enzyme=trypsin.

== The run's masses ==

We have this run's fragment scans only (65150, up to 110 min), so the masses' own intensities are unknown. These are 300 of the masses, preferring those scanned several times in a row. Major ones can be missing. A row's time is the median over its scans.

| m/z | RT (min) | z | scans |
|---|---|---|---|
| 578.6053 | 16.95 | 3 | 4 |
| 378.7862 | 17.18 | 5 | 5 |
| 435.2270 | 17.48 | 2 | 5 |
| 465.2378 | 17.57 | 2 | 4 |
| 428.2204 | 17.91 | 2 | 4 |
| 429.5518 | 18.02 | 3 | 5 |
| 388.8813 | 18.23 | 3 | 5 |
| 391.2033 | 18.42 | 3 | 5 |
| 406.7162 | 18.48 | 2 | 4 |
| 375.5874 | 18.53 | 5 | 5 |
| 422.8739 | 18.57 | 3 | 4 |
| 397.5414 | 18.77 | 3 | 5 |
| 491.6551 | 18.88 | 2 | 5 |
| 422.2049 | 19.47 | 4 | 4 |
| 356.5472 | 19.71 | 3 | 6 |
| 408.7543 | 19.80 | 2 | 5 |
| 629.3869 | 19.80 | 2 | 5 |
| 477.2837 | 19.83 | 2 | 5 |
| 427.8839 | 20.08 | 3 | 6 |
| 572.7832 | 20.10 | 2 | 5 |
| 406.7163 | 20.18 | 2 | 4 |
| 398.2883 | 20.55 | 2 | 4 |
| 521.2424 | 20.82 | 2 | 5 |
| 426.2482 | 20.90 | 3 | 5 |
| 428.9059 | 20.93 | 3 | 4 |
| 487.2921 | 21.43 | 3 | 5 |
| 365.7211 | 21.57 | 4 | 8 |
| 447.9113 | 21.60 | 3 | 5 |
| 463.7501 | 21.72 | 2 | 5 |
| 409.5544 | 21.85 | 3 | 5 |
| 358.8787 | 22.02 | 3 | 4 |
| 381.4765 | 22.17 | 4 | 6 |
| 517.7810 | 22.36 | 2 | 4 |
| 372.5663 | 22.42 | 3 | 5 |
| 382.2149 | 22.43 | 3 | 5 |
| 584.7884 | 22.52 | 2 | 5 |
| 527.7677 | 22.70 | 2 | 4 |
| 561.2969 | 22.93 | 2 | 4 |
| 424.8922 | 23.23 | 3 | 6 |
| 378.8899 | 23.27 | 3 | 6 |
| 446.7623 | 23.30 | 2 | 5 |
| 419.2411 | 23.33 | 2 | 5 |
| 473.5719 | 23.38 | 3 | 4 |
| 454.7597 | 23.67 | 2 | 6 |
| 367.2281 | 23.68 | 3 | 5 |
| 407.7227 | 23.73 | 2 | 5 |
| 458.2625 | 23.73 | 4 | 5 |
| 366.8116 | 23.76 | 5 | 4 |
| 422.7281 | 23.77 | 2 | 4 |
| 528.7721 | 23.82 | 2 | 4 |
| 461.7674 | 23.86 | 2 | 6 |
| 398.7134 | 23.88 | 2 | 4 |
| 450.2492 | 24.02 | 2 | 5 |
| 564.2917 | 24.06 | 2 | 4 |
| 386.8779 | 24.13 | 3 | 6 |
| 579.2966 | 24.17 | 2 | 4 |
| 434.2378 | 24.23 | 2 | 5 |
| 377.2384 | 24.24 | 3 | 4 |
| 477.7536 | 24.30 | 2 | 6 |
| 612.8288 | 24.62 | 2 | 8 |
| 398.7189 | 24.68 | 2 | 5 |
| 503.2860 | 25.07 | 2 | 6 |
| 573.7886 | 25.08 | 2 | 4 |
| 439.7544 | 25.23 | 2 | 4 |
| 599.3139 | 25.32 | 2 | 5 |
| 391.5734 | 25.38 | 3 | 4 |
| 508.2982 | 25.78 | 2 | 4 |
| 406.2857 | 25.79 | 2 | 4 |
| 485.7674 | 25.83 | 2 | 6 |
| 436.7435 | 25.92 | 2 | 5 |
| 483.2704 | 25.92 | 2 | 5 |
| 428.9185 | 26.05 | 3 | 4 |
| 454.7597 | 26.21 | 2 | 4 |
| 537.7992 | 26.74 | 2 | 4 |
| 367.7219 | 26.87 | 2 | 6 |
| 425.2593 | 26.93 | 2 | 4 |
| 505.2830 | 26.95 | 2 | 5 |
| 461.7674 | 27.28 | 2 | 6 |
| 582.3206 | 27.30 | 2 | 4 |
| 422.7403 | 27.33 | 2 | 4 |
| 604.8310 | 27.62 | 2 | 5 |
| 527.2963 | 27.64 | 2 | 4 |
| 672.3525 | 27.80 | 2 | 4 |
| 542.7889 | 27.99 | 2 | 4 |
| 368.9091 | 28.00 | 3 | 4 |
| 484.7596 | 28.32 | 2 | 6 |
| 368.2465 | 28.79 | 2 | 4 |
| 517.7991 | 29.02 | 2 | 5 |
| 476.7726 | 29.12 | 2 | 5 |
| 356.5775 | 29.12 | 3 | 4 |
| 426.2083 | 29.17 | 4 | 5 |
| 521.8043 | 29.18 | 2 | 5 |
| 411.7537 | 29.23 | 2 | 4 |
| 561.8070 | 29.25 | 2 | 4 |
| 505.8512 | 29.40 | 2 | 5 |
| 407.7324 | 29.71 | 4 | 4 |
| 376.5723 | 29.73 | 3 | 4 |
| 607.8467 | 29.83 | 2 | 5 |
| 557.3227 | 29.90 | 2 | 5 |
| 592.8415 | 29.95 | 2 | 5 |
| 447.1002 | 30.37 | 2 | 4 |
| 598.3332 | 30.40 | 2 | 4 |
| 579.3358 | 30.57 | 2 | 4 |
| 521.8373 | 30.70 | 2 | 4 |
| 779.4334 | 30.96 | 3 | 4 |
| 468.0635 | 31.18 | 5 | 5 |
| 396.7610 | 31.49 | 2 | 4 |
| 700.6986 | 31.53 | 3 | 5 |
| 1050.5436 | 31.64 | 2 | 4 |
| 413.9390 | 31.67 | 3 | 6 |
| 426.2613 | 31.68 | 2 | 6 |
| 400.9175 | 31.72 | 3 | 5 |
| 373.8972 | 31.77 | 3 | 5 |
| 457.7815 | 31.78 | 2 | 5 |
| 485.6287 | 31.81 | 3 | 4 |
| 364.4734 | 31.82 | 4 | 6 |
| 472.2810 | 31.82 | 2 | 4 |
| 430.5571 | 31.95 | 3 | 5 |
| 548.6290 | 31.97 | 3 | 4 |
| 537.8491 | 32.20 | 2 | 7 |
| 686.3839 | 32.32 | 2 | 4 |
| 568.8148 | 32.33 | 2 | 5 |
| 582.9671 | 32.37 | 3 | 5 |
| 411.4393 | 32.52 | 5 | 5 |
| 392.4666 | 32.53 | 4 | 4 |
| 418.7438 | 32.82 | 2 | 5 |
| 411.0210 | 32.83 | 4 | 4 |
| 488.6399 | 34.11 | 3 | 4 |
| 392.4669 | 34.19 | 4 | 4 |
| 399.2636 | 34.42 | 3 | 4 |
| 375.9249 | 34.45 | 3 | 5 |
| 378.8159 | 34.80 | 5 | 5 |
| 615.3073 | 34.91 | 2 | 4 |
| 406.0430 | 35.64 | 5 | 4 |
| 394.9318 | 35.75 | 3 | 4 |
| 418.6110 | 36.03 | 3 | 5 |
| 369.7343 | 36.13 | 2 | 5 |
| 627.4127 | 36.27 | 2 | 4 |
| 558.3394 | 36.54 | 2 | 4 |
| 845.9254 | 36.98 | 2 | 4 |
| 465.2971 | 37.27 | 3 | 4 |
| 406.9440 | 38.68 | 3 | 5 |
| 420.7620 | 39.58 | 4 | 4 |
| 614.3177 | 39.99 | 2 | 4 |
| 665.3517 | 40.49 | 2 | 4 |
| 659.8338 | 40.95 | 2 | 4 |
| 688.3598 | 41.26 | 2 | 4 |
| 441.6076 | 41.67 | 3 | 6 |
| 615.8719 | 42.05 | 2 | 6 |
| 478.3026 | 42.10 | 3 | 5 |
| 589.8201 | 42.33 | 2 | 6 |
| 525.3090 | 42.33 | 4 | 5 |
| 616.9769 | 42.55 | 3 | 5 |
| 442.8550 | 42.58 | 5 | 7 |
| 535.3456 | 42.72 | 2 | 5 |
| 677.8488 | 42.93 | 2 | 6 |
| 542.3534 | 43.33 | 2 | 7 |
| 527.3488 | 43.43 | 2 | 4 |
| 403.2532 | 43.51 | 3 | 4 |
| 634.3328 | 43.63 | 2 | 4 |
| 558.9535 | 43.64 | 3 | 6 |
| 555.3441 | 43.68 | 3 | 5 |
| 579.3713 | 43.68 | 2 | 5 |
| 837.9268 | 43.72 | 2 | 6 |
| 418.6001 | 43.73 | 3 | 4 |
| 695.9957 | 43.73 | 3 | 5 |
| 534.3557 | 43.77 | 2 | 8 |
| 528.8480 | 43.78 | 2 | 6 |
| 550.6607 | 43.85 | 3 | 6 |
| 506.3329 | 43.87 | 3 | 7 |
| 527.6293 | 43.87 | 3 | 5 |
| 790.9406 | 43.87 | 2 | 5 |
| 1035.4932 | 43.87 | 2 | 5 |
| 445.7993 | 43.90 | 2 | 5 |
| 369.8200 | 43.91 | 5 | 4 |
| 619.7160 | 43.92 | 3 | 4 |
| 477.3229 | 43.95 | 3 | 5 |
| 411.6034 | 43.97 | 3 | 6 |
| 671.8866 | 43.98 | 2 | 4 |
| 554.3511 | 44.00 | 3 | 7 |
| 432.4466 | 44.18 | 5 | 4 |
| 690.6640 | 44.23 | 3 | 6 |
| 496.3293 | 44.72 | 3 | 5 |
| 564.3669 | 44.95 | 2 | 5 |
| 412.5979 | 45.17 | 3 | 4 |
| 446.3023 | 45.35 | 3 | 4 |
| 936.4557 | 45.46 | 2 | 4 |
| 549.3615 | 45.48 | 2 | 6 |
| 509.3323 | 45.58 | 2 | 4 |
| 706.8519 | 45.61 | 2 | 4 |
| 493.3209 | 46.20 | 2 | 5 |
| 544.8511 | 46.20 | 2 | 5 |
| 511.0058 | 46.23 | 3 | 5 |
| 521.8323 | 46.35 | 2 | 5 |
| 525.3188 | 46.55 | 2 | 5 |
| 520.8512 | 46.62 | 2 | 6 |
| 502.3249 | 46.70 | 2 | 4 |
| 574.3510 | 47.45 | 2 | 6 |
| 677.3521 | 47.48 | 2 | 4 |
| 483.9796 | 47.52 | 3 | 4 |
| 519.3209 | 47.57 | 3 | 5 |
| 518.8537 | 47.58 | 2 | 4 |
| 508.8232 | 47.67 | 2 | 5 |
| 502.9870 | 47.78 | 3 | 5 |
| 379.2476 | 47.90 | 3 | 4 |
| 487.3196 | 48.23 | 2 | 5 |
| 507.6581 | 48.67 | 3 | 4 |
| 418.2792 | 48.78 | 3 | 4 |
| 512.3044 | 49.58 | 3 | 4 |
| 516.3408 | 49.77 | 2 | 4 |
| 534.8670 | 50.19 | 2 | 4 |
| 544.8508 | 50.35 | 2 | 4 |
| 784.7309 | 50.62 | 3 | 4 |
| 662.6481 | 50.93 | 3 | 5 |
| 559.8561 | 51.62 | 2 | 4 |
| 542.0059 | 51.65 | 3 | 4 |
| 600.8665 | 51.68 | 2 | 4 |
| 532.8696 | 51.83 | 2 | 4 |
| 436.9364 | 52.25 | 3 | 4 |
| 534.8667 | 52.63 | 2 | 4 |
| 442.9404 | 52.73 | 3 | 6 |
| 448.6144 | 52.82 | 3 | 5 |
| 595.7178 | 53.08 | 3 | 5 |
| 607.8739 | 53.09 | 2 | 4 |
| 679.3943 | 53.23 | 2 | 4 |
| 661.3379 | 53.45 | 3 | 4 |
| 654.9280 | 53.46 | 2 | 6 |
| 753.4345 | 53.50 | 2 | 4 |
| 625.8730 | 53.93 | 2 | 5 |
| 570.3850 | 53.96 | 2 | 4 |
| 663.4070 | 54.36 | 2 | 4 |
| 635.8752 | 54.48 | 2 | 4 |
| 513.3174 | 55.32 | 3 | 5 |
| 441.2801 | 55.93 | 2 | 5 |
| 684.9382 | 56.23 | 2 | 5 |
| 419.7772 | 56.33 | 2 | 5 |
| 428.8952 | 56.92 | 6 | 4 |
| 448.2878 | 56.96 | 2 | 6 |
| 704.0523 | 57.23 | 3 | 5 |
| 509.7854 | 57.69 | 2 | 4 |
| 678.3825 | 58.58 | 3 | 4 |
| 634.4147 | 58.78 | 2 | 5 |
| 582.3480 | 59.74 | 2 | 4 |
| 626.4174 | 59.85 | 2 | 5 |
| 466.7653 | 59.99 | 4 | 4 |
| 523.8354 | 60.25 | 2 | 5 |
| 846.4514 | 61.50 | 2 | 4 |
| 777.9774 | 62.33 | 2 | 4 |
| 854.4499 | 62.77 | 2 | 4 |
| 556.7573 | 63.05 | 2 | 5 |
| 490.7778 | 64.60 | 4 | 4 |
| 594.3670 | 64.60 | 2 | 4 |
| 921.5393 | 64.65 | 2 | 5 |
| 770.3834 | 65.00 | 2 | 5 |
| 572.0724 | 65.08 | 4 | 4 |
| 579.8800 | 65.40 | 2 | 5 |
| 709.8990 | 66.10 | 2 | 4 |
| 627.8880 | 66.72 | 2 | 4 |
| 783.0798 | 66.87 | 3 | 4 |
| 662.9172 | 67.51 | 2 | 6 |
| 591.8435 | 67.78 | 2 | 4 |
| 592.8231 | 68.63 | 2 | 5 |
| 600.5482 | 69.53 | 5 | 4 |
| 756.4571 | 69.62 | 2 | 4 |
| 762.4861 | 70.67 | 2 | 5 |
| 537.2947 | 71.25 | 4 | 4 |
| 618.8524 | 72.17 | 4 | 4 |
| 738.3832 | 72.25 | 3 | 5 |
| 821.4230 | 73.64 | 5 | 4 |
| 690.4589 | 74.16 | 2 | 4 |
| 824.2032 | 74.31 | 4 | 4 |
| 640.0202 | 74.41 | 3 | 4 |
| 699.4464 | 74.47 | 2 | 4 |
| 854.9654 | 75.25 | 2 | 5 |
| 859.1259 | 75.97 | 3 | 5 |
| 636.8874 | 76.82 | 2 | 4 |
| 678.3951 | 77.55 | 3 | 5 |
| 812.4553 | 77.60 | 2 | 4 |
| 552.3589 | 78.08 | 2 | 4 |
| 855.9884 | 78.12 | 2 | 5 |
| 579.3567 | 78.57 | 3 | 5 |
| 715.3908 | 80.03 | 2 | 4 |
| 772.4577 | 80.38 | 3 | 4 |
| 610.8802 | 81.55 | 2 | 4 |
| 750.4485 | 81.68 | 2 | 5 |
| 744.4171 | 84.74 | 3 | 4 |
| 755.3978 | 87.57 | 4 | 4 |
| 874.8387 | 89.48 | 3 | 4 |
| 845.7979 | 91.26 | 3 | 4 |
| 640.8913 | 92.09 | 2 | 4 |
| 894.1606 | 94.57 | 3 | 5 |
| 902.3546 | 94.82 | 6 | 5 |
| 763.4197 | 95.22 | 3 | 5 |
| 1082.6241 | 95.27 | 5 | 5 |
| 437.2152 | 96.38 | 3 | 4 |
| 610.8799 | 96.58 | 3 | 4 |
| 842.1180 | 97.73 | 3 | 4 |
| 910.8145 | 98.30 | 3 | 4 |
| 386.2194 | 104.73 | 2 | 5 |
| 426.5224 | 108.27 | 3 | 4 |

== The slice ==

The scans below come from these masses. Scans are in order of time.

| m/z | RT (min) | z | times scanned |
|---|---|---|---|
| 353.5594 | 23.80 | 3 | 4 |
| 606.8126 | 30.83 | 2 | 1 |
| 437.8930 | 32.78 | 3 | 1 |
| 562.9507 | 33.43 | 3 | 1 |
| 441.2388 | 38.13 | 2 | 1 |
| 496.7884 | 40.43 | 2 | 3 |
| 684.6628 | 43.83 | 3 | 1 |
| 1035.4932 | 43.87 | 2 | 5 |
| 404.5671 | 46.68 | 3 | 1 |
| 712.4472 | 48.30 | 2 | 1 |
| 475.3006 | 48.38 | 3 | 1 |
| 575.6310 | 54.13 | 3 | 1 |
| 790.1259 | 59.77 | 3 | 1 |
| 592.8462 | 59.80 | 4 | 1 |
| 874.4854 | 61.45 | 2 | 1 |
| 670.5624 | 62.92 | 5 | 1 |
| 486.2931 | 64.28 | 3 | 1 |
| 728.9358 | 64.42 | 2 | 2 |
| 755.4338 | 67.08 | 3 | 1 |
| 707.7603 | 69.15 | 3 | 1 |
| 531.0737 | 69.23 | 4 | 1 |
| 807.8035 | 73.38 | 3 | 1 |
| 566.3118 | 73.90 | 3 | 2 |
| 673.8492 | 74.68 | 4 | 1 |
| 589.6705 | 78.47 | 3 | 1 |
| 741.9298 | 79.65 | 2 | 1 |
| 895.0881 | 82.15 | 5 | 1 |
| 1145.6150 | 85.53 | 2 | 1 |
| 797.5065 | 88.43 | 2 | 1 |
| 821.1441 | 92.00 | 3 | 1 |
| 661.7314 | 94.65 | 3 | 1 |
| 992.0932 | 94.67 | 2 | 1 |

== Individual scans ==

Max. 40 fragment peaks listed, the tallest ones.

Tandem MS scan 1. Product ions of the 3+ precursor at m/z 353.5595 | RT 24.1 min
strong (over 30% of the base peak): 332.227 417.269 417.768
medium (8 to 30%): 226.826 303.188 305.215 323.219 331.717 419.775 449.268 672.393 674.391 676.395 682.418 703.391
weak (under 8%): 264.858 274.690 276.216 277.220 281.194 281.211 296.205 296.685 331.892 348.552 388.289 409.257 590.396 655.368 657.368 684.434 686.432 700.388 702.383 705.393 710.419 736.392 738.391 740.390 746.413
Explained peaks: no assignments
Possible peptides: no peptide assigned

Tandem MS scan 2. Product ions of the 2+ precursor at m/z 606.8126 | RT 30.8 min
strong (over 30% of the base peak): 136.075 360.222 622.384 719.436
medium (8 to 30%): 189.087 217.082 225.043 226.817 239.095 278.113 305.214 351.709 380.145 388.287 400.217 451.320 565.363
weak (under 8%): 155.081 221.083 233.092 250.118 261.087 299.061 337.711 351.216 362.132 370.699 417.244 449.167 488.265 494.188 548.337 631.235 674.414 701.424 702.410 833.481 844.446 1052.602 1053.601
Explained peaks: 451.320 -> y1 | 565.363 -> y2 | 622.384 -> y3 | 719.436 -> y4 | 360.222 -> y4²⁺ | 833.481 -> y5 | 417.244 -> y5²⁺ | 217.082 -> b2 | 380.145 -> b3 | 494.188 -> b4 | 548.337 -> y2-NH3 | 701.424 -> y4-H2O | 702.410 -> y4-NH3 | 351.709 -> y4-NH3²⁺ | 362.132 -> b3-H2O | 631.235 -> b6-NH3 | 189.087 -> a2 | 155.081 -> int PG | 250.118 -> int YN-CO | 278.113 -> int YN | 136.075 -> imm Y | 305.214 -> intact tag
Possible peptides: {"SEYNPGNK(+304.21)": "firm"}

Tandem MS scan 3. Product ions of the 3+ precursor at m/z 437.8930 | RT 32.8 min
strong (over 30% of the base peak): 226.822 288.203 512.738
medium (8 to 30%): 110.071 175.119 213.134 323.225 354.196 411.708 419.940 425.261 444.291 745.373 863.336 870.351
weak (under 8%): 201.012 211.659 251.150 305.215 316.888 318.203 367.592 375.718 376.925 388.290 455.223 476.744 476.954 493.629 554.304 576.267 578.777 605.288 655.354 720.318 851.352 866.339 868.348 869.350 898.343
Explained peaks: 175.119 -> y1 | 288.203 -> y2 | 605.288 -> y5 | 720.318 -> y6 | 851.352 -> y7 | 354.196 -> b3²⁺ | 411.708 -> b4²⁺ | 455.223 -> b5²⁺ | 512.738 -> b6²⁺ | 305.215 -> intact tag
Possible peptides: {"(+304.21)-RMDDSDIR": "firm"}

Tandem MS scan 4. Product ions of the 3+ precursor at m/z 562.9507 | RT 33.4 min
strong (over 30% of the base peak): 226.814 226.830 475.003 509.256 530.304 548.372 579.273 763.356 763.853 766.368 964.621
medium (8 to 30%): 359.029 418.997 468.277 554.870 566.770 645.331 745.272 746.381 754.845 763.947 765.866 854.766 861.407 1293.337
Explained peaks: 530.304 -> y4 | 645.331 -> y5 | 746.381 -> y6 | 861.407 -> y7 | 509.256 -> y8²⁺ | 566.770 -> y9²⁺ | 468.277 -> b1 | 579.273 -> b7²⁺
Possible peptides: {"(+304.21)-YSN(+0.98)RDTDLQNR": "good"}

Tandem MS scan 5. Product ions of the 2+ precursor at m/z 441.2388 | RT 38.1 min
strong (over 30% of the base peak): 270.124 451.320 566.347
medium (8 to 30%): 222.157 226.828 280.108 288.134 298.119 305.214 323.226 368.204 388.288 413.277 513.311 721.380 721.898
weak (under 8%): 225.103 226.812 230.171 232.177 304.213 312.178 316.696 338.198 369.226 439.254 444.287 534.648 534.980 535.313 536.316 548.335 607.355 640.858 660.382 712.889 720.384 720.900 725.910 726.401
Explained peaks: no assignments
Possible peptides: none found

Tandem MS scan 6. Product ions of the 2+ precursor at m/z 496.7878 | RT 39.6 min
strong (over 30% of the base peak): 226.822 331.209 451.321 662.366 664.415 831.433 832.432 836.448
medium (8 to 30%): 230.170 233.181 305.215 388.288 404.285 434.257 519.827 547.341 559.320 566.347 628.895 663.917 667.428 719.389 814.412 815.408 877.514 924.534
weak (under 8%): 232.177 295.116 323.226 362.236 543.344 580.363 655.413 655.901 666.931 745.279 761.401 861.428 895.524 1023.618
Explained peaks: no assignments
Possible peptides: none found

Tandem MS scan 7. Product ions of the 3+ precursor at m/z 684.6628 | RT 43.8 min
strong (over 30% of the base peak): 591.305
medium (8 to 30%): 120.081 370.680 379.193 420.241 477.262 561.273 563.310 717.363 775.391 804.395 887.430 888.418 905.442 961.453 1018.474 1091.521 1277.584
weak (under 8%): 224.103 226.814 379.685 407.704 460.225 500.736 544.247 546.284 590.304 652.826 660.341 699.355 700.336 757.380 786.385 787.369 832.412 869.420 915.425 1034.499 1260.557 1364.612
Explained peaks: 460.225 -> y4 | 561.273 -> y5 | 660.341 -> y6 | 717.363 -> y7 | 804.395 -> y8 | 905.442 -> y9 | 757.380 -> b5 | 544.247 -> y5-NH3 | 699.355 -> y7-H2O | 700.336 -> y7-NH3 | 786.385 -> y8-H2O | 787.369 -> y8-NH3 | 887.430 -> y9-H2O | 888.418 -> y9-NH3 | 1034.499 -> y10-H2O | 1091.521 -> y11-H2O | 1277.584 -> y13-H2O | 1364.612 -> y14-H2O | 120.081 -> imm F
Possible peptides: {"(+304.21)-N(-17.03)GNPSGEGFTSGVTNNGR": "speculative", "(+304.21)-NGN(-17.03)PSGEGFTSGVTNNGR": "speculative"}

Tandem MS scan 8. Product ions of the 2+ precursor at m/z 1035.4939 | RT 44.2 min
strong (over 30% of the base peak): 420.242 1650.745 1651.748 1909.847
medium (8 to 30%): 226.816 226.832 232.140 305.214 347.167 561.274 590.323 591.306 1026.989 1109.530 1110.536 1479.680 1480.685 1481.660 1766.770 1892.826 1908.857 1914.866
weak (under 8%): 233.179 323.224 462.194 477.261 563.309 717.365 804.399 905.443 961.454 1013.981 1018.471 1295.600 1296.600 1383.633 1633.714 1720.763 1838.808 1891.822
Explained peaks: 232.140 -> y2 | 561.274 -> y5 | 717.365 -> y7 | 804.399 -> y8 | 905.443 -> y9 | 1109.530 -> y11 | 1295.600 -> y13 | 1479.680 -> y15 | 1650.745 -> y17 | 420.242 -> b1 | 477.261 -> b2 | 591.306 -> b3 | 961.454 -> b7 | 1018.471 -> b8 | 1633.714 -> y17-NH3 | 563.309 -> a3 | 1026.989 -> p-NH3²⁺ | 305.214 -> intact tag | 1296.600 -> y13 iso1
Possible peptides: {"(+304.21)-N(+0.98)GNPSGEGFTSGVTNNGR": "firm"}

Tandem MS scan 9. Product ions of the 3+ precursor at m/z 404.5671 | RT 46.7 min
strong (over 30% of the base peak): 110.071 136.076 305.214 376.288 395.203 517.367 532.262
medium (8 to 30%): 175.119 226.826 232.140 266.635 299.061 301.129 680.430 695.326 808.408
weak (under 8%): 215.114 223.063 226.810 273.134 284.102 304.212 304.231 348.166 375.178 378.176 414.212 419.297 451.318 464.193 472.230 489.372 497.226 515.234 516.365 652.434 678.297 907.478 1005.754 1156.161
Explained peaks: 175.119 -> y1 | 232.140 -> y2 | 395.203 -> y3 | 532.262 -> y4 | 266.635 -> y4²⁺ | 695.326 -> y5 | 348.166 -> y5²⁺ | 808.408 -> y6 | 517.367 -> b2 | 680.430 -> b3 | 215.114 -> y2-NH3 | 378.176 -> y3-NH3 | 515.234 -> y4-NH3 | 678.297 -> y5-NH3 | 376.288 -> a1 | 489.372 -> a2 | 652.434 -> a3 | 273.134 -> int YH-CO | 301.129 -> int YH | 414.212 -> int LYH | 464.193 -> int YHY | 110.071 -> imm H | 136.076 -> imm Y | 305.214 -> intact tag
Possible peptides: {"(+304.21)-VLYHYGR": "firm"}

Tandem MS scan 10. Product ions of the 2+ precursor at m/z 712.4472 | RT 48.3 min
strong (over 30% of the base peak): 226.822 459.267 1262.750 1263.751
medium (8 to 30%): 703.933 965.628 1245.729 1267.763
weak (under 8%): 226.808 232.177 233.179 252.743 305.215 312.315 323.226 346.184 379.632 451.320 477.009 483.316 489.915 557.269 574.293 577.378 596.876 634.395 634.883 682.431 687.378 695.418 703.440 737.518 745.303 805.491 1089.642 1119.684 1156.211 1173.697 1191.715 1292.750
Explained peaks: 346.184 -> y3 | 459.267 -> y4 | 574.293 -> y5 | 687.378 -> y6 | 737.518 -> b1 | 965.628 -> b3 | 596.876 -> b5²⁺ | 557.269 -> y5-NH3 | 703.440 -> p-H2O²⁺ | 703.933 -> p-NH3²⁺ | 305.215 -> intact tag
Possible peptides: {"(+304.21)-K(+304.21)LDLNGR": "good"}

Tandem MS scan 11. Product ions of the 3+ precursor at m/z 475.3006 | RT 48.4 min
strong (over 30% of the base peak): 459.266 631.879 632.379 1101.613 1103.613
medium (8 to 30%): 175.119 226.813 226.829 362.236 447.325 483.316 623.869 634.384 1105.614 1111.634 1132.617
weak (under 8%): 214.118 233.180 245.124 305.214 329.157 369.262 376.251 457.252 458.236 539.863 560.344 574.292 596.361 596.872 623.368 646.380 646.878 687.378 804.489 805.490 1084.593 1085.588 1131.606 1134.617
The same neutral mass as scan 10, in a different charge state and at about the same time. The peaks in common include that scan's y4, y5 and y6.
Explained peaks: 175.119 -> y1 | 459.266 -> y4 | 574.292 -> y5 | 687.378 -> y6 | 369.262 -> b1²⁺ | 483.316 -> b3²⁺ | 539.863 -> b4²⁺ | 329.157 -> y3-NH3 | 305.214 -> intact tag
Possible peptides: {"(+304.21)-K(+304.21)LDLNGR": "firm"}

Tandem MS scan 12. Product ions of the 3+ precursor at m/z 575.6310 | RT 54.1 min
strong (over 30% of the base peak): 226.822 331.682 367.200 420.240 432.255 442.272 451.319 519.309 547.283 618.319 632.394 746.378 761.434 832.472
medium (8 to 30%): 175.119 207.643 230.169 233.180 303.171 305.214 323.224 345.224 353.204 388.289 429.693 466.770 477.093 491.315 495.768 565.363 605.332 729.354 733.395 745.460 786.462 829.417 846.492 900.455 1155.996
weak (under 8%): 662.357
Explained peaks: 175.119 -> y1 | 345.224 -> y3 | 432.255 -> y4 | 547.283 -> y5 | 618.319 -> y6 | 746.378 -> y7 | 420.240 -> b1 | 519.309 -> b2 | 632.394 -> b3 | 761.434 -> b4 | 832.472 -> b5 | 729.354 -> y7-NH3 | 829.417 -> y8-CH4SO | 900.455 -> y9-CH4SO | 491.315 -> a2 | 305.214 -> intact tag
Possible peptides: {"(+304.21)-DVLEAM(+15.99)QADSGIR": "firm"}

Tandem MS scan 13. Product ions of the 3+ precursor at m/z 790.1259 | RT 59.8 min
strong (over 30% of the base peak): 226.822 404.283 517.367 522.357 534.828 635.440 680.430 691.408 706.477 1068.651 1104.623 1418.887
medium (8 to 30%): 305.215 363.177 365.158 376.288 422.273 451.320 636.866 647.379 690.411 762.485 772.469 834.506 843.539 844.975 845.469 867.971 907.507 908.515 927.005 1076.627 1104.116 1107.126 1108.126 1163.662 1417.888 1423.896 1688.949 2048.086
Explained peaks: 451.320 -> y1 | 522.357 -> y2 | 635.440 -> y3 | 706.477 -> y4 | 843.539 -> y5 | 422.273 -> y5²⁺ | 1068.651 -> y7 | 534.828 -> y7²⁺ | 1688.949 -> y13 | 844.975 -> y13²⁺ | 404.283 -> b1 | 517.367 -> b2 | 680.430 -> b3 | 834.506 -> b5 | 1076.627 -> b7 | 1163.662 -> b8 | 376.288 -> a1 | 363.177 -> int HPQ | 305.215 -> intact tag
Possible peptides: {"(+304.21)-VIYPGLESHPQHALAK(+304.21)": "firm"}

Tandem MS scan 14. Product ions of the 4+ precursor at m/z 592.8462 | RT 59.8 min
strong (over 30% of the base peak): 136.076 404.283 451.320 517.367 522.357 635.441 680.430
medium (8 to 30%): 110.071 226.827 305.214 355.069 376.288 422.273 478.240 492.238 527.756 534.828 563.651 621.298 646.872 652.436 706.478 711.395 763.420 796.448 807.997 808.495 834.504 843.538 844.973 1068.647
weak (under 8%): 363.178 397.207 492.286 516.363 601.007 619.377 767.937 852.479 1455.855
Same neutral mass as scan 13, in a different charge state and at about the same time. Recurring here: that scan's y2, y3, y4, y5, y5²⁺, y7, y7²⁺ and y13²⁺.
Explained peaks: 451.320 -> y1 | 522.357 -> y2 | 635.441 -> y3 | 706.478 -> y4 | 843.538 -> y5 | 422.273 -> y5²⁺ | 1068.647 -> y7 | 534.828 -> y7²⁺ | 646.872 -> y9²⁺ | 711.395 -> y10²⁺ | 767.937 -> y11²⁺ | 796.448 -> y12²⁺ | 844.973 -> y13²⁺ | 563.651 -> y13³⁺ | 404.283 -> b1 | 517.367 -> b2 | 680.430 -> b3 | 834.504 -> b5 | 763.420 -> b11²⁺ | 376.288 -> a1 | 652.436 -> a3 | 363.178 -> int HPQ | 397.207 -> int PGLE | 621.298 -> int PGLESH | 110.071 -> imm H | 136.076 -> imm Y | 305.214 -> intact tag
Possible peptides: {"(+304.21)-VIYPGLESHPQHALAK(+304.21)": "firm"}

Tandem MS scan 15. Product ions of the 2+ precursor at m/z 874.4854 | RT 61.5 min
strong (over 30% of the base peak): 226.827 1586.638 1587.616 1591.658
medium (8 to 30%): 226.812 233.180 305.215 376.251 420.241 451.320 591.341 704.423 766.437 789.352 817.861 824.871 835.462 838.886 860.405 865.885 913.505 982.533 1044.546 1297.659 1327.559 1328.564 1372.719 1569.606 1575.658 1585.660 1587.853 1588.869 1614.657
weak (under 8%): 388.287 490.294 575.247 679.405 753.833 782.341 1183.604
Explained peaks: 451.320 -> y1 | 679.405 -> y3 | 766.437 -> y4 | 913.505 -> y5 | 1044.546 -> y6 | 1372.719 -> y10 | 376.251 -> b1 | 490.294 -> b3 | 591.341 -> b4 | 704.423 -> b5 | 835.462 -> b6 | 982.533 -> b7 | 1183.604 -> b9 | 1297.659 -> b10 | 305.215 -> intact tag
Possible peptides: {"(+304.21)-AGGTIMFSNNK(+304.21)": "firm"}

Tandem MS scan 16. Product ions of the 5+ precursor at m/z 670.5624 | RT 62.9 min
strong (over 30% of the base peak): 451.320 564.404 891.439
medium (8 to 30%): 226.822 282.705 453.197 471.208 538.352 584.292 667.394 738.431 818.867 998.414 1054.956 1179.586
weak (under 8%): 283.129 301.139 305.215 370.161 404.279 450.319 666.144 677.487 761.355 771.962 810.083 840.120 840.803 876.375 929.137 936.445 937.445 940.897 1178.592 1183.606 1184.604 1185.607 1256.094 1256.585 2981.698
Explained peaks: no assignments
Possible peptides: no reliable match

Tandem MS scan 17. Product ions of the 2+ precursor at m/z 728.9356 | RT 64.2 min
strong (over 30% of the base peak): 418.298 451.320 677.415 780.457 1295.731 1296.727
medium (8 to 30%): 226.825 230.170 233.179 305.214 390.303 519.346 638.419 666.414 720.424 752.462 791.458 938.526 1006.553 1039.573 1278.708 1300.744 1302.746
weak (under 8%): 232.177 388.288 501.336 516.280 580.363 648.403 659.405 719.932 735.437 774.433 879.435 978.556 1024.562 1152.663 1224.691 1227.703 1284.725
Explained peaks: 451.320 -> y1 | 580.363 -> y2 | 677.415 -> y3 | 791.458 -> y4 | 938.526 -> y5 | 1039.573 -> y6 | 418.298 -> b1 | 519.346 -> b2 | 666.414 -> b3 | 780.457 -> b4 | 1006.553 -> b6 | 659.405 -> y3-H2O | 774.433 -> y4-NH3 | 501.336 -> b2-H2O | 648.403 -> b3-H2O | 390.303 -> a1 | 638.419 -> a3 | 752.462 -> a4 | 978.556 -> a6 | 719.932 -> p-H2O²⁺ | 720.424 -> p-NH3²⁺ | 305.214 -> intact tag
Possible peptides: {"(+304.21)-ITFNPEK(+304.21)": "firm"}

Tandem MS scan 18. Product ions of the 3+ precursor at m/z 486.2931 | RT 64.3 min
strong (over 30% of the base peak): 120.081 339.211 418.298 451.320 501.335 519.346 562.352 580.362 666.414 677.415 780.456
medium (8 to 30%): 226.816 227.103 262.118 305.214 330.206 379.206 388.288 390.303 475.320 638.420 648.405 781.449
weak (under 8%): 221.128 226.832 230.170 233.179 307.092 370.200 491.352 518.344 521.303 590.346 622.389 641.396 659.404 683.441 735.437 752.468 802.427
Same neutral mass as scan 17, at another charge and at about the same time. The peaks in common include that scan's b1, b2, b3, b4, y1, y2 and y3.
Explained peaks: 451.320 -> y1 | 580.362 -> y2 | 677.415 -> y3 | 339.211 -> y3²⁺ | 418.298 -> b1 | 519.346 -> b2 | 666.414 -> b3 | 780.456 -> b4 | 562.352 -> y2-H2O | 659.404 -> y3-H2O | 330.206 -> y3-H2O²⁺ | 501.335 -> b2-H2O | 648.405 -> b3-H2O | 390.303 -> a1 | 491.352 -> a2 | 638.420 -> a3 | 752.468 -> a4 | 227.103 -> int PE | 262.118 -> int FN | 120.081 -> imm F | 305.214 -> intact tag
Possible peptides: {"(+304.21)-ITFNPEK(+304.21)": "firm"}

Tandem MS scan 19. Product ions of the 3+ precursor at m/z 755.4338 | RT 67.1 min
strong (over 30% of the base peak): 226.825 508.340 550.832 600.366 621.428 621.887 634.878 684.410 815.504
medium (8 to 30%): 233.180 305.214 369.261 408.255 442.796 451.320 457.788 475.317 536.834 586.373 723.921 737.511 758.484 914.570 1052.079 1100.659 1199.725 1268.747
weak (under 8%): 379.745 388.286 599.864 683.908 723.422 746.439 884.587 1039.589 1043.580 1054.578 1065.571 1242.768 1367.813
Explained peaks: 451.320 -> y1 | 508.340 -> y2 | 621.428 -> y3 | 758.484 -> y4 | 379.745 -> y4²⁺ | 815.504 -> y5 | 408.255 -> y5²⁺ | 914.570 -> y6 | 457.788 -> y6²⁺ | 1065.571 -> y7 | 737.511 -> b1 | 369.261 -> b1²⁺ | 884.587 -> b2 | 442.796 -> b2²⁺ | 1100.659 -> b4 | 550.832 -> b4²⁺ | 1199.725 -> b5 | 600.366 -> b5²⁺ | 305.214 -> intact tag
Possible peptides: {"(+304.21)-K(+304.21)FSEVC(+47.98)VGHLGK(+304.21)": "good"}

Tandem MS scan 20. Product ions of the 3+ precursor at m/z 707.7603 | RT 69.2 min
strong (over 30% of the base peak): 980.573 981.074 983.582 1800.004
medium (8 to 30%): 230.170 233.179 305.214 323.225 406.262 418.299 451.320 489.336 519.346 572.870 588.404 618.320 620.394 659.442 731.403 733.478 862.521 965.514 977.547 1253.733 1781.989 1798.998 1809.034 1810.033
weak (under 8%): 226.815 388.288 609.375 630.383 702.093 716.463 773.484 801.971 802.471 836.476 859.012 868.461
Explained peaks: 451.320 -> y1 | 572.870 -> y4²⁺ | 630.383 -> y5²⁺ | 801.971 -> y8²⁺ | 406.262 -> b1 | 519.346 -> b2 | 620.394 -> b3 | 733.478 -> b4 | 862.521 -> b5 | 977.547 -> b6 | 702.093 -> p-NH3³⁺ | 305.214 -> intact tag | 802.471 -> y8²⁺ iso1
Possible peptides: {"(+304.21)-TITLEDFNK(+304.21)K(+304.21)": "firm"}

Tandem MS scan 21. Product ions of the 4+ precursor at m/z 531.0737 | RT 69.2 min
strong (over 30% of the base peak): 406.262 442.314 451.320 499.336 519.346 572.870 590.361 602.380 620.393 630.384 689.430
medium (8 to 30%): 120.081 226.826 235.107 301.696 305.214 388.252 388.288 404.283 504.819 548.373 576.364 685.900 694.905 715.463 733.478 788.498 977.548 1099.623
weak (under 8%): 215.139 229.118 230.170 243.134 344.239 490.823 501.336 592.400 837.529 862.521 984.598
The same neutral mass as scan 20, in a different charge state and at about the same time. The peaks in common include that scan's b2, b3, b4, b5, b6, y1, y4²⁺ and y5²⁺.
Explained peaks: 451.320 -> y1 | 442.314 -> y2²⁺ | 499.336 -> y3²⁺ | 572.870 -> y4²⁺ | 630.384 -> y5²⁺ | 694.905 -> y6²⁺ | 406.262 -> b1 | 519.346 -> b2 | 620.393 -> b3 | 733.478 -> b4 | 862.521 -> b5 | 977.548 -> b6 | 490.823 -> y3-NH3²⁺ | 685.900 -> y6-H2O²⁺ | 501.336 -> b2-H2O | 602.380 -> b3-H2O | 715.463 -> b4-H2O | 592.400 -> a3 | 215.139 -> int IT | 243.134 -> int LE | 120.081 -> imm F | 305.214 -> intact tag
Possible peptides: {"(+304.21)-TITLEDFNK(+304.21)K(+304.21)": "firm"}

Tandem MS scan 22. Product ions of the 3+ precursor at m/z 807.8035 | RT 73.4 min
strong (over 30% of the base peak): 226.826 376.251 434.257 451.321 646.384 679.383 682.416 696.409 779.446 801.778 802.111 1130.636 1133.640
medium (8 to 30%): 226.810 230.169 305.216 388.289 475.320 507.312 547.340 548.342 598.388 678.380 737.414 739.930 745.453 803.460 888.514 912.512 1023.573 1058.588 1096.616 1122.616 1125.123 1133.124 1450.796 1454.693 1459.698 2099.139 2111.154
Explained peaks: 451.321 -> y1 | 598.388 -> y2 | 745.453 -> y3 | 682.416 -> y6²⁺ | 739.930 -> y7²⁺ | 888.514 -> y10²⁺ | 1023.573 -> y13²⁺ | 376.251 -> b1 | 475.320 -> b2 | 646.384 -> b4 | 1058.588 -> b8 | 803.460 -> b10²⁺ | 912.512 -> b12²⁺ | 305.216 -> intact tag
Possible peptides: {"(+304.21)-AVGNPSLDK(+304.21)DAFFK(+304.21)": "firm"}

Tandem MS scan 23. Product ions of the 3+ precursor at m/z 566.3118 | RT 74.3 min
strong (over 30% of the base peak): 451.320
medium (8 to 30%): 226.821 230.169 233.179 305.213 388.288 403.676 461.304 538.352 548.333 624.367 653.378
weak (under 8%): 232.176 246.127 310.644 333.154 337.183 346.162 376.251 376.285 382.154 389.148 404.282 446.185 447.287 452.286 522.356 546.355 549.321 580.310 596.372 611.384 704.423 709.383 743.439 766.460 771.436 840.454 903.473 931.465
Explained peaks: 451.320 -> y1 | 538.352 -> y2 | 653.378 -> y3 | 766.460 -> y4 | 404.282 -> b1 | 461.304 -> b2 | 624.367 -> b3 | 771.436 -> b4 | 931.465 -> b5 | 376.285 -> a1 | 596.372 -> a3 | 743.439 -> a4 | 903.473 -> a5 | 389.148 -> int C(+57.02)LD | 305.213 -> intact tag
Possible peptides: {"(+304.21)-VGYFC(+57.02)LDSK(+304.21)": "firm"}

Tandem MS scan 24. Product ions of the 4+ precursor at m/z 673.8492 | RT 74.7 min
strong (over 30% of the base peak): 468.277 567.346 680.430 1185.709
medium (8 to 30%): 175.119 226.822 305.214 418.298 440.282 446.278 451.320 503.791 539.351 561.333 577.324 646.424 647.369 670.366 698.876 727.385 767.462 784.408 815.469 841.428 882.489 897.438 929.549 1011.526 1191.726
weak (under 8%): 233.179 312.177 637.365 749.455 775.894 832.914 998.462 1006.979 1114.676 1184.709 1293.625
Explained peaks: 175.119 -> y1 | 312.177 -> y2 | 446.278 -> y4²⁺ | 503.791 -> y5²⁺ | 577.324 -> y6²⁺ | 670.366 -> y7²⁺ | 698.876 -> y8²⁺ | 727.385 -> y9²⁺ | 784.408 -> y10²⁺ | 841.428 -> y11²⁺ | 1006.979 -> y14²⁺ | 468.277 -> b1 | 567.346 -> b2 | 680.430 -> b3 | 767.462 -> b4 | 882.489 -> b5 | 1011.526 -> b6 | 775.894 -> y10-NH3²⁺ | 832.914 -> y11-NH3²⁺ | 897.438 -> y12-NH3²⁺ | 998.462 -> y14-NH3²⁺ | 749.455 -> b4-H2O | 440.282 -> a1 | 539.351 -> a2 | 305.214 -> intact tag
Possible peptides: {"(+304.21)-YVLSDENNGGWFDK(+304.21)FHR": "firm"}

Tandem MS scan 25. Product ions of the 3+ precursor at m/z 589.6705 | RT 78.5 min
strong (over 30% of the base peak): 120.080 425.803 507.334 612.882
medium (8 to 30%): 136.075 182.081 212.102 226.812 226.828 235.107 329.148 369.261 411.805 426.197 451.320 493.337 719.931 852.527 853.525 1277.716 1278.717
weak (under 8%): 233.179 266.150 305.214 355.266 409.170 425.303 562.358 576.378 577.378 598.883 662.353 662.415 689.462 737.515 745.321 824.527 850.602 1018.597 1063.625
Explained peaks: 182.081 -> y1 | 329.148 -> y2 | 737.515 -> b1 | 369.261 -> b1²⁺ | 850.602 -> b2 | 425.803 -> b2²⁺ | 507.334 -> b3²⁺ | 612.882 -> b5²⁺ | 662.415 -> b6²⁺ | 719.931 -> b7²⁺ | 212.102 -> int PN | 426.197 -> int PNVD | 120.080 -> imm F | 136.075 -> imm Y | 305.214 -> intact tag
Possible peptides: {"(+304.21)-K(+304.21)LYPNVDFY": "firm"}

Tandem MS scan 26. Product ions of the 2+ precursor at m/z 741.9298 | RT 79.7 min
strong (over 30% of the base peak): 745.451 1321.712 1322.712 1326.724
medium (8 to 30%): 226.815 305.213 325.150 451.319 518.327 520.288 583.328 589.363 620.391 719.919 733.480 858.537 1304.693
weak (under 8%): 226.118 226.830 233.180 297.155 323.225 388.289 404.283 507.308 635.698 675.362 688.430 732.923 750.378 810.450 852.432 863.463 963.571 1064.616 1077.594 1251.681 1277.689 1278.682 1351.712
Explained peaks: 520.288 -> y4 | 750.378 -> y6 | 863.463 -> y7 | 1077.594 -> y9 | 507.308 -> b2 | 620.391 -> b3 | 733.480 -> b4 | 963.571 -> b6 | 1064.616 -> b7 | 732.923 -> p-H2O²⁺ | 305.213 -> intact tag
Possible peptides: {"(+304.21)-TTLLTETLMR": "firm"}

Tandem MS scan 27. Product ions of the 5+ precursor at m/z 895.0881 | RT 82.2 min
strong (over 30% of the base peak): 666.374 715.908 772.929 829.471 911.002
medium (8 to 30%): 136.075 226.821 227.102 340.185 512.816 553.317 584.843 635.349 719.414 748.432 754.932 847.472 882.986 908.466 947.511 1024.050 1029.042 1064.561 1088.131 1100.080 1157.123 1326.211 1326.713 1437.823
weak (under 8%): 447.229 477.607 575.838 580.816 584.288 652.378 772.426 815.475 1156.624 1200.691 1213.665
Explained peaks: 447.229 -> y4 | 584.288 -> y5 | 908.466 -> y8 | 1437.823 -> y10 | 719.414 -> y10²⁺ | 754.932 -> y11²⁺ | 847.472 -> y13²⁺ | 882.986 -> y14²⁺ | 947.511 -> y15²⁺ | 1029.042 -> y16²⁺ | 1064.561 -> y17²⁺ | 1100.080 -> y18²⁺ | 1156.624 -> y19²⁺ | 1326.211 -> y22²⁺ | 512.816 -> b4²⁺ | 584.843 -> b6²⁺ | 666.374 -> b7²⁺ | 715.908 -> b8²⁺ | 772.929 -> b9²⁺ | 829.471 -> b10²⁺ | 911.002 -> b11²⁺ | 1024.050 -> b13²⁺ | 340.185 -> y6-H2O²⁺ | 575.838 -> b6-H2O²⁺ | 227.102 -> int PE | 136.075 -> imm Y | 1157.123 -> y19²⁺ iso1 | 1326.713 -> y22²⁺ iso1
Possible peptides: {"(+304.21)-K(+304.21)TADGSYVNLYPELLAAYEAGQAPK(+304.21)PNIHGNTR": "firm"}

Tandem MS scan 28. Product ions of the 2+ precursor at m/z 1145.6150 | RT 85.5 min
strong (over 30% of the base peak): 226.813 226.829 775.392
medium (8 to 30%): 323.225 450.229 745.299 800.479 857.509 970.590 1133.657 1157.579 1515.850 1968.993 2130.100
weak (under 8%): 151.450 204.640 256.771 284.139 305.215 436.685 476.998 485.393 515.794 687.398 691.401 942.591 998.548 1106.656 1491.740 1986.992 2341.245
Explained peaks: 450.229 -> y4 | 775.392 -> y7 | 1157.579 -> y11 | 687.398 -> b4 | 800.479 -> b5 | 857.509 -> b6 | 970.590 -> b7 | 1133.657 -> b8 | 1515.850 -> b12 | 942.591 -> a7 | 305.215 -> intact tag
Possible peptides: {"(+304.21)-Q(-17.03)IASLGIYPAVDPLDSTSR": "speculative"}

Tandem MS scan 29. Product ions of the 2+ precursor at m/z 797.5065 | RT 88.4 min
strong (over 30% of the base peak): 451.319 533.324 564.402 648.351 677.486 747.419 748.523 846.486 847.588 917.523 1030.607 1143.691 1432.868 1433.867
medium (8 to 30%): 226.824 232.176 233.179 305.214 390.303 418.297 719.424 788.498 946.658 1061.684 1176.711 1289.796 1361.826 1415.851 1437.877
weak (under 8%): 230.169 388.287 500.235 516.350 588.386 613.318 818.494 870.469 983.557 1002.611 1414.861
Explained peaks: 451.319 -> y1 | 564.402 -> y2 | 677.486 -> y3 | 748.523 -> y4 | 847.588 -> y5 | 946.658 -> y6 | 1061.684 -> y7 | 1176.711 -> y8 | 418.297 -> b1 | 533.324 -> b2 | 648.351 -> b3 | 747.419 -> b4 | 846.486 -> b5 | 917.523 -> b6 | 1030.607 -> b7 | 1143.691 -> b8 | 390.303 -> a1 | 719.424 -> a4 | 818.494 -> a5 | 1002.611 -> a7 | 788.498 -> p-H2O²⁺ | 305.214 -> intact tag
Possible peptides: {"(+304.21)-LDDVVALIK(+304.21)": "firm"}

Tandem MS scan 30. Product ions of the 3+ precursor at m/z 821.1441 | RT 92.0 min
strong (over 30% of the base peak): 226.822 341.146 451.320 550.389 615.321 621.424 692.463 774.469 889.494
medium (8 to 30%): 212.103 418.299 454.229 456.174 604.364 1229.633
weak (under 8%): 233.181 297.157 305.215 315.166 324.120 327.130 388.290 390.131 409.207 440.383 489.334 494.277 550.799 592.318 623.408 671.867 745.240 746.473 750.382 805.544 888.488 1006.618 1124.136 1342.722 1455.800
Explained peaks: 451.320 -> y1 | 550.389 -> y2 | 621.424 -> y3 | 692.463 -> y4 | 805.544 -> y5 | 1006.618 -> y7 | 418.299 -> b1 | 489.334 -> b2 | 604.364 -> b3 | 774.469 -> b5 | 889.494 -> b6 | 1229.633 -> b9 | 1342.722 -> b10 | 1455.800 -> b11 | 746.473 -> a5 | 212.103 -> int PN | 297.157 -> int LNS-H2O | 315.166 -> int LNS | 327.130 -> int DPN | 341.146 -> int PNE | 454.229 -> int PNEL | 456.174 -> int DPNE | 305.215 -> intact tag
Possible peptides: {"(+304.21)-IADGIDPNELLNSLAAVK(+304.21)": "firm"}

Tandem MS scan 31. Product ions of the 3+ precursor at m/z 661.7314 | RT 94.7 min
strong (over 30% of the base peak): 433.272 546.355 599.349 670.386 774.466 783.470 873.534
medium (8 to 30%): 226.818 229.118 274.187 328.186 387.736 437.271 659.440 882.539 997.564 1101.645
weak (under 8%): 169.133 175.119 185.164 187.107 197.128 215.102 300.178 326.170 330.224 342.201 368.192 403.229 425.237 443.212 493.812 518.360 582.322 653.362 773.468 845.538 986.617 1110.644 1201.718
Explained peaks: 175.119 -> y1 | 274.187 -> y2 | 403.229 -> y3 | 599.349 -> y5 | 300.178 -> y5²⁺ | 670.386 -> y6 | 783.470 -> y7 | 882.539 -> y8 | 997.564 -> y9 | 1110.644 -> y10 | 433.272 -> b1 | 546.355 -> b2 | 659.440 -> b3 | 774.466 -> b4 | 873.534 -> b5 | 986.617 -> b6 | 1101.645 -> b7 | 582.322 -> y5-NH3 | 653.362 -> y6-NH3 | 518.360 -> a2 | 845.538 -> a5 | 169.133 -> int PV-CO | 187.107 -> int DV-CO | 197.128 -> int PV | 215.102 -> int DV | 229.118 -> int LD | 326.170 -> int PVE | 328.186 -> int LDV | 342.201 -> int ILD | 425.237 -> int PVEV | 443.212 -> int DVLD
Possible peptides: {"(+304.21)-QILDVLDVIAPVEVR": "tentative", "(+304.21)-QILDVIDVIAPVEVR": "tentative"}

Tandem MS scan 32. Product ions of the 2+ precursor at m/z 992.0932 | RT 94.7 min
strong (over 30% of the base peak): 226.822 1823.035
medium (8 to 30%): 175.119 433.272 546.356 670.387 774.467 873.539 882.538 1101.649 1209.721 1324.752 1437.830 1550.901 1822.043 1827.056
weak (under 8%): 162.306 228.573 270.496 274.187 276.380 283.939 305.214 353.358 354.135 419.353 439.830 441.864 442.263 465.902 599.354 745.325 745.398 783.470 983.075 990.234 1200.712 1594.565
Explained peaks: 175.119 -> y1 | 274.187 -> y2 | 599.354 -> y5 | 670.387 -> y6 | 783.470 -> y7 | 882.538 -> y8 | 1209.721 -> y11 | 1324.752 -> y12 | 1437.830 -> y13 | 1550.901 -> y14 | 433.272 -> b1 | 546.356 -> b2 | 774.467 -> b4 | 873.539 -> b5 | 1101.649 -> b7 | 1200.712 -> b8 | 305.214 -> intact tag
Possible peptides: {"(+304.21)-QILDVLDVIAPVEVR": "tentative", "(+304.21)-QILDVIDVIAPVEVR": "tentative"}

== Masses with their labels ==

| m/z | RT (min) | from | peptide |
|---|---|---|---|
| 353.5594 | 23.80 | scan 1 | unlabelled |
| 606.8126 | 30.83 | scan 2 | SEYNPGNK(+304.21) |
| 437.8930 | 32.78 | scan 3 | (+304.21)-RMDDSDIR |
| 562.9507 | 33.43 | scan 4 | (+304.21)-YSN(+0.98)RDTDLQNR |
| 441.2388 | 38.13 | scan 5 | unlabelled |
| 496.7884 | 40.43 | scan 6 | unlabelled |
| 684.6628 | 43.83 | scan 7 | (+304.21)-N(-17.03)GNPSGEGFTSGVTNNGR (only a guess) |
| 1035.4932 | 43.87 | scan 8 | (+304.21)-N(+0.98)GNPSGEGFTSGVTNNGR |
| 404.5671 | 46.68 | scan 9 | (+304.21)-VLYHYGR |
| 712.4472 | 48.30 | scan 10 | (+304.21)-K(+304.21)LDLNGR |
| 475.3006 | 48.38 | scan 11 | (+304.21)-K(+304.21)LDLNGR |
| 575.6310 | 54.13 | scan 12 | (+304.21)-DVLEAM(+15.99)QADSGIR |
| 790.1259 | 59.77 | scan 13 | (+304.21)-VIYPGLESHPQHALAK(+304.21) |
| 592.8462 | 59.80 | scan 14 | (+304.21)-VIYPGLESHPQHALAK(+304.21) |
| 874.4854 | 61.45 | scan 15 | (+304.21)-AGGTIMFSNNK(+304.21) |
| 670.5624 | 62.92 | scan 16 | unlabelled |
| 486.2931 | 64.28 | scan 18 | (+304.21)-ITFNPEK(+304.21) |
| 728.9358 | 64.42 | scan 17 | (+304.21)-ITFNPEK(+304.21) |
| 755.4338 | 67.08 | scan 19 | (+304.21)-K(+304.21)FSEVC(+47.98)VGHLGK(+304.21) |
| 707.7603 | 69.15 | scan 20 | (+304.21)-TITLEDFNK(+304.21)K(+304.21) |
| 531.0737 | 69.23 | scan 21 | (+304.21)-TITLEDFNK(+304.21)K(+304.21) |
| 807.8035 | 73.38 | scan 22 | (+304.21)-AVGNPSLDK(+304.21)DAFFK(+304.21) |
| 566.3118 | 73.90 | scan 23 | (+304.21)-VGYFC(+57.02)LDSK(+304.21) |
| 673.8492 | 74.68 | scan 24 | (+304.21)-YVLSDENNGGWFDK(+304.21)FHR |
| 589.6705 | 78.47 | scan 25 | (+304.21)-K(+304.21)LYPNVDFY |
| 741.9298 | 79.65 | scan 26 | (+304.21)-TTLLTETLMR |
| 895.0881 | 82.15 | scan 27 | (+304.21)-K(+304.21)TADGSYVNLYPELLAAYEAGQAPK(+304.21)PNIHGNTR |
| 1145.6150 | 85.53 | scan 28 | (+304.21)-Q(-17.03)IASLGIYPAVDPLDSTSR (only a guess) |
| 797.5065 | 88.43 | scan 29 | (+304.21)-LDDVVALIK(+304.21) |
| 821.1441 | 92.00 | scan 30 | (+304.21)-IADGIDPNELLNSLAAVK(+304.21) |
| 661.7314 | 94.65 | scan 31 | (+304.21)-QILDVLDVIAPVEVR (I or L uncertain) |
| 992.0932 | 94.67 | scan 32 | (+304.21)-QILDVLDVIAPVEVR (I or L uncertain) |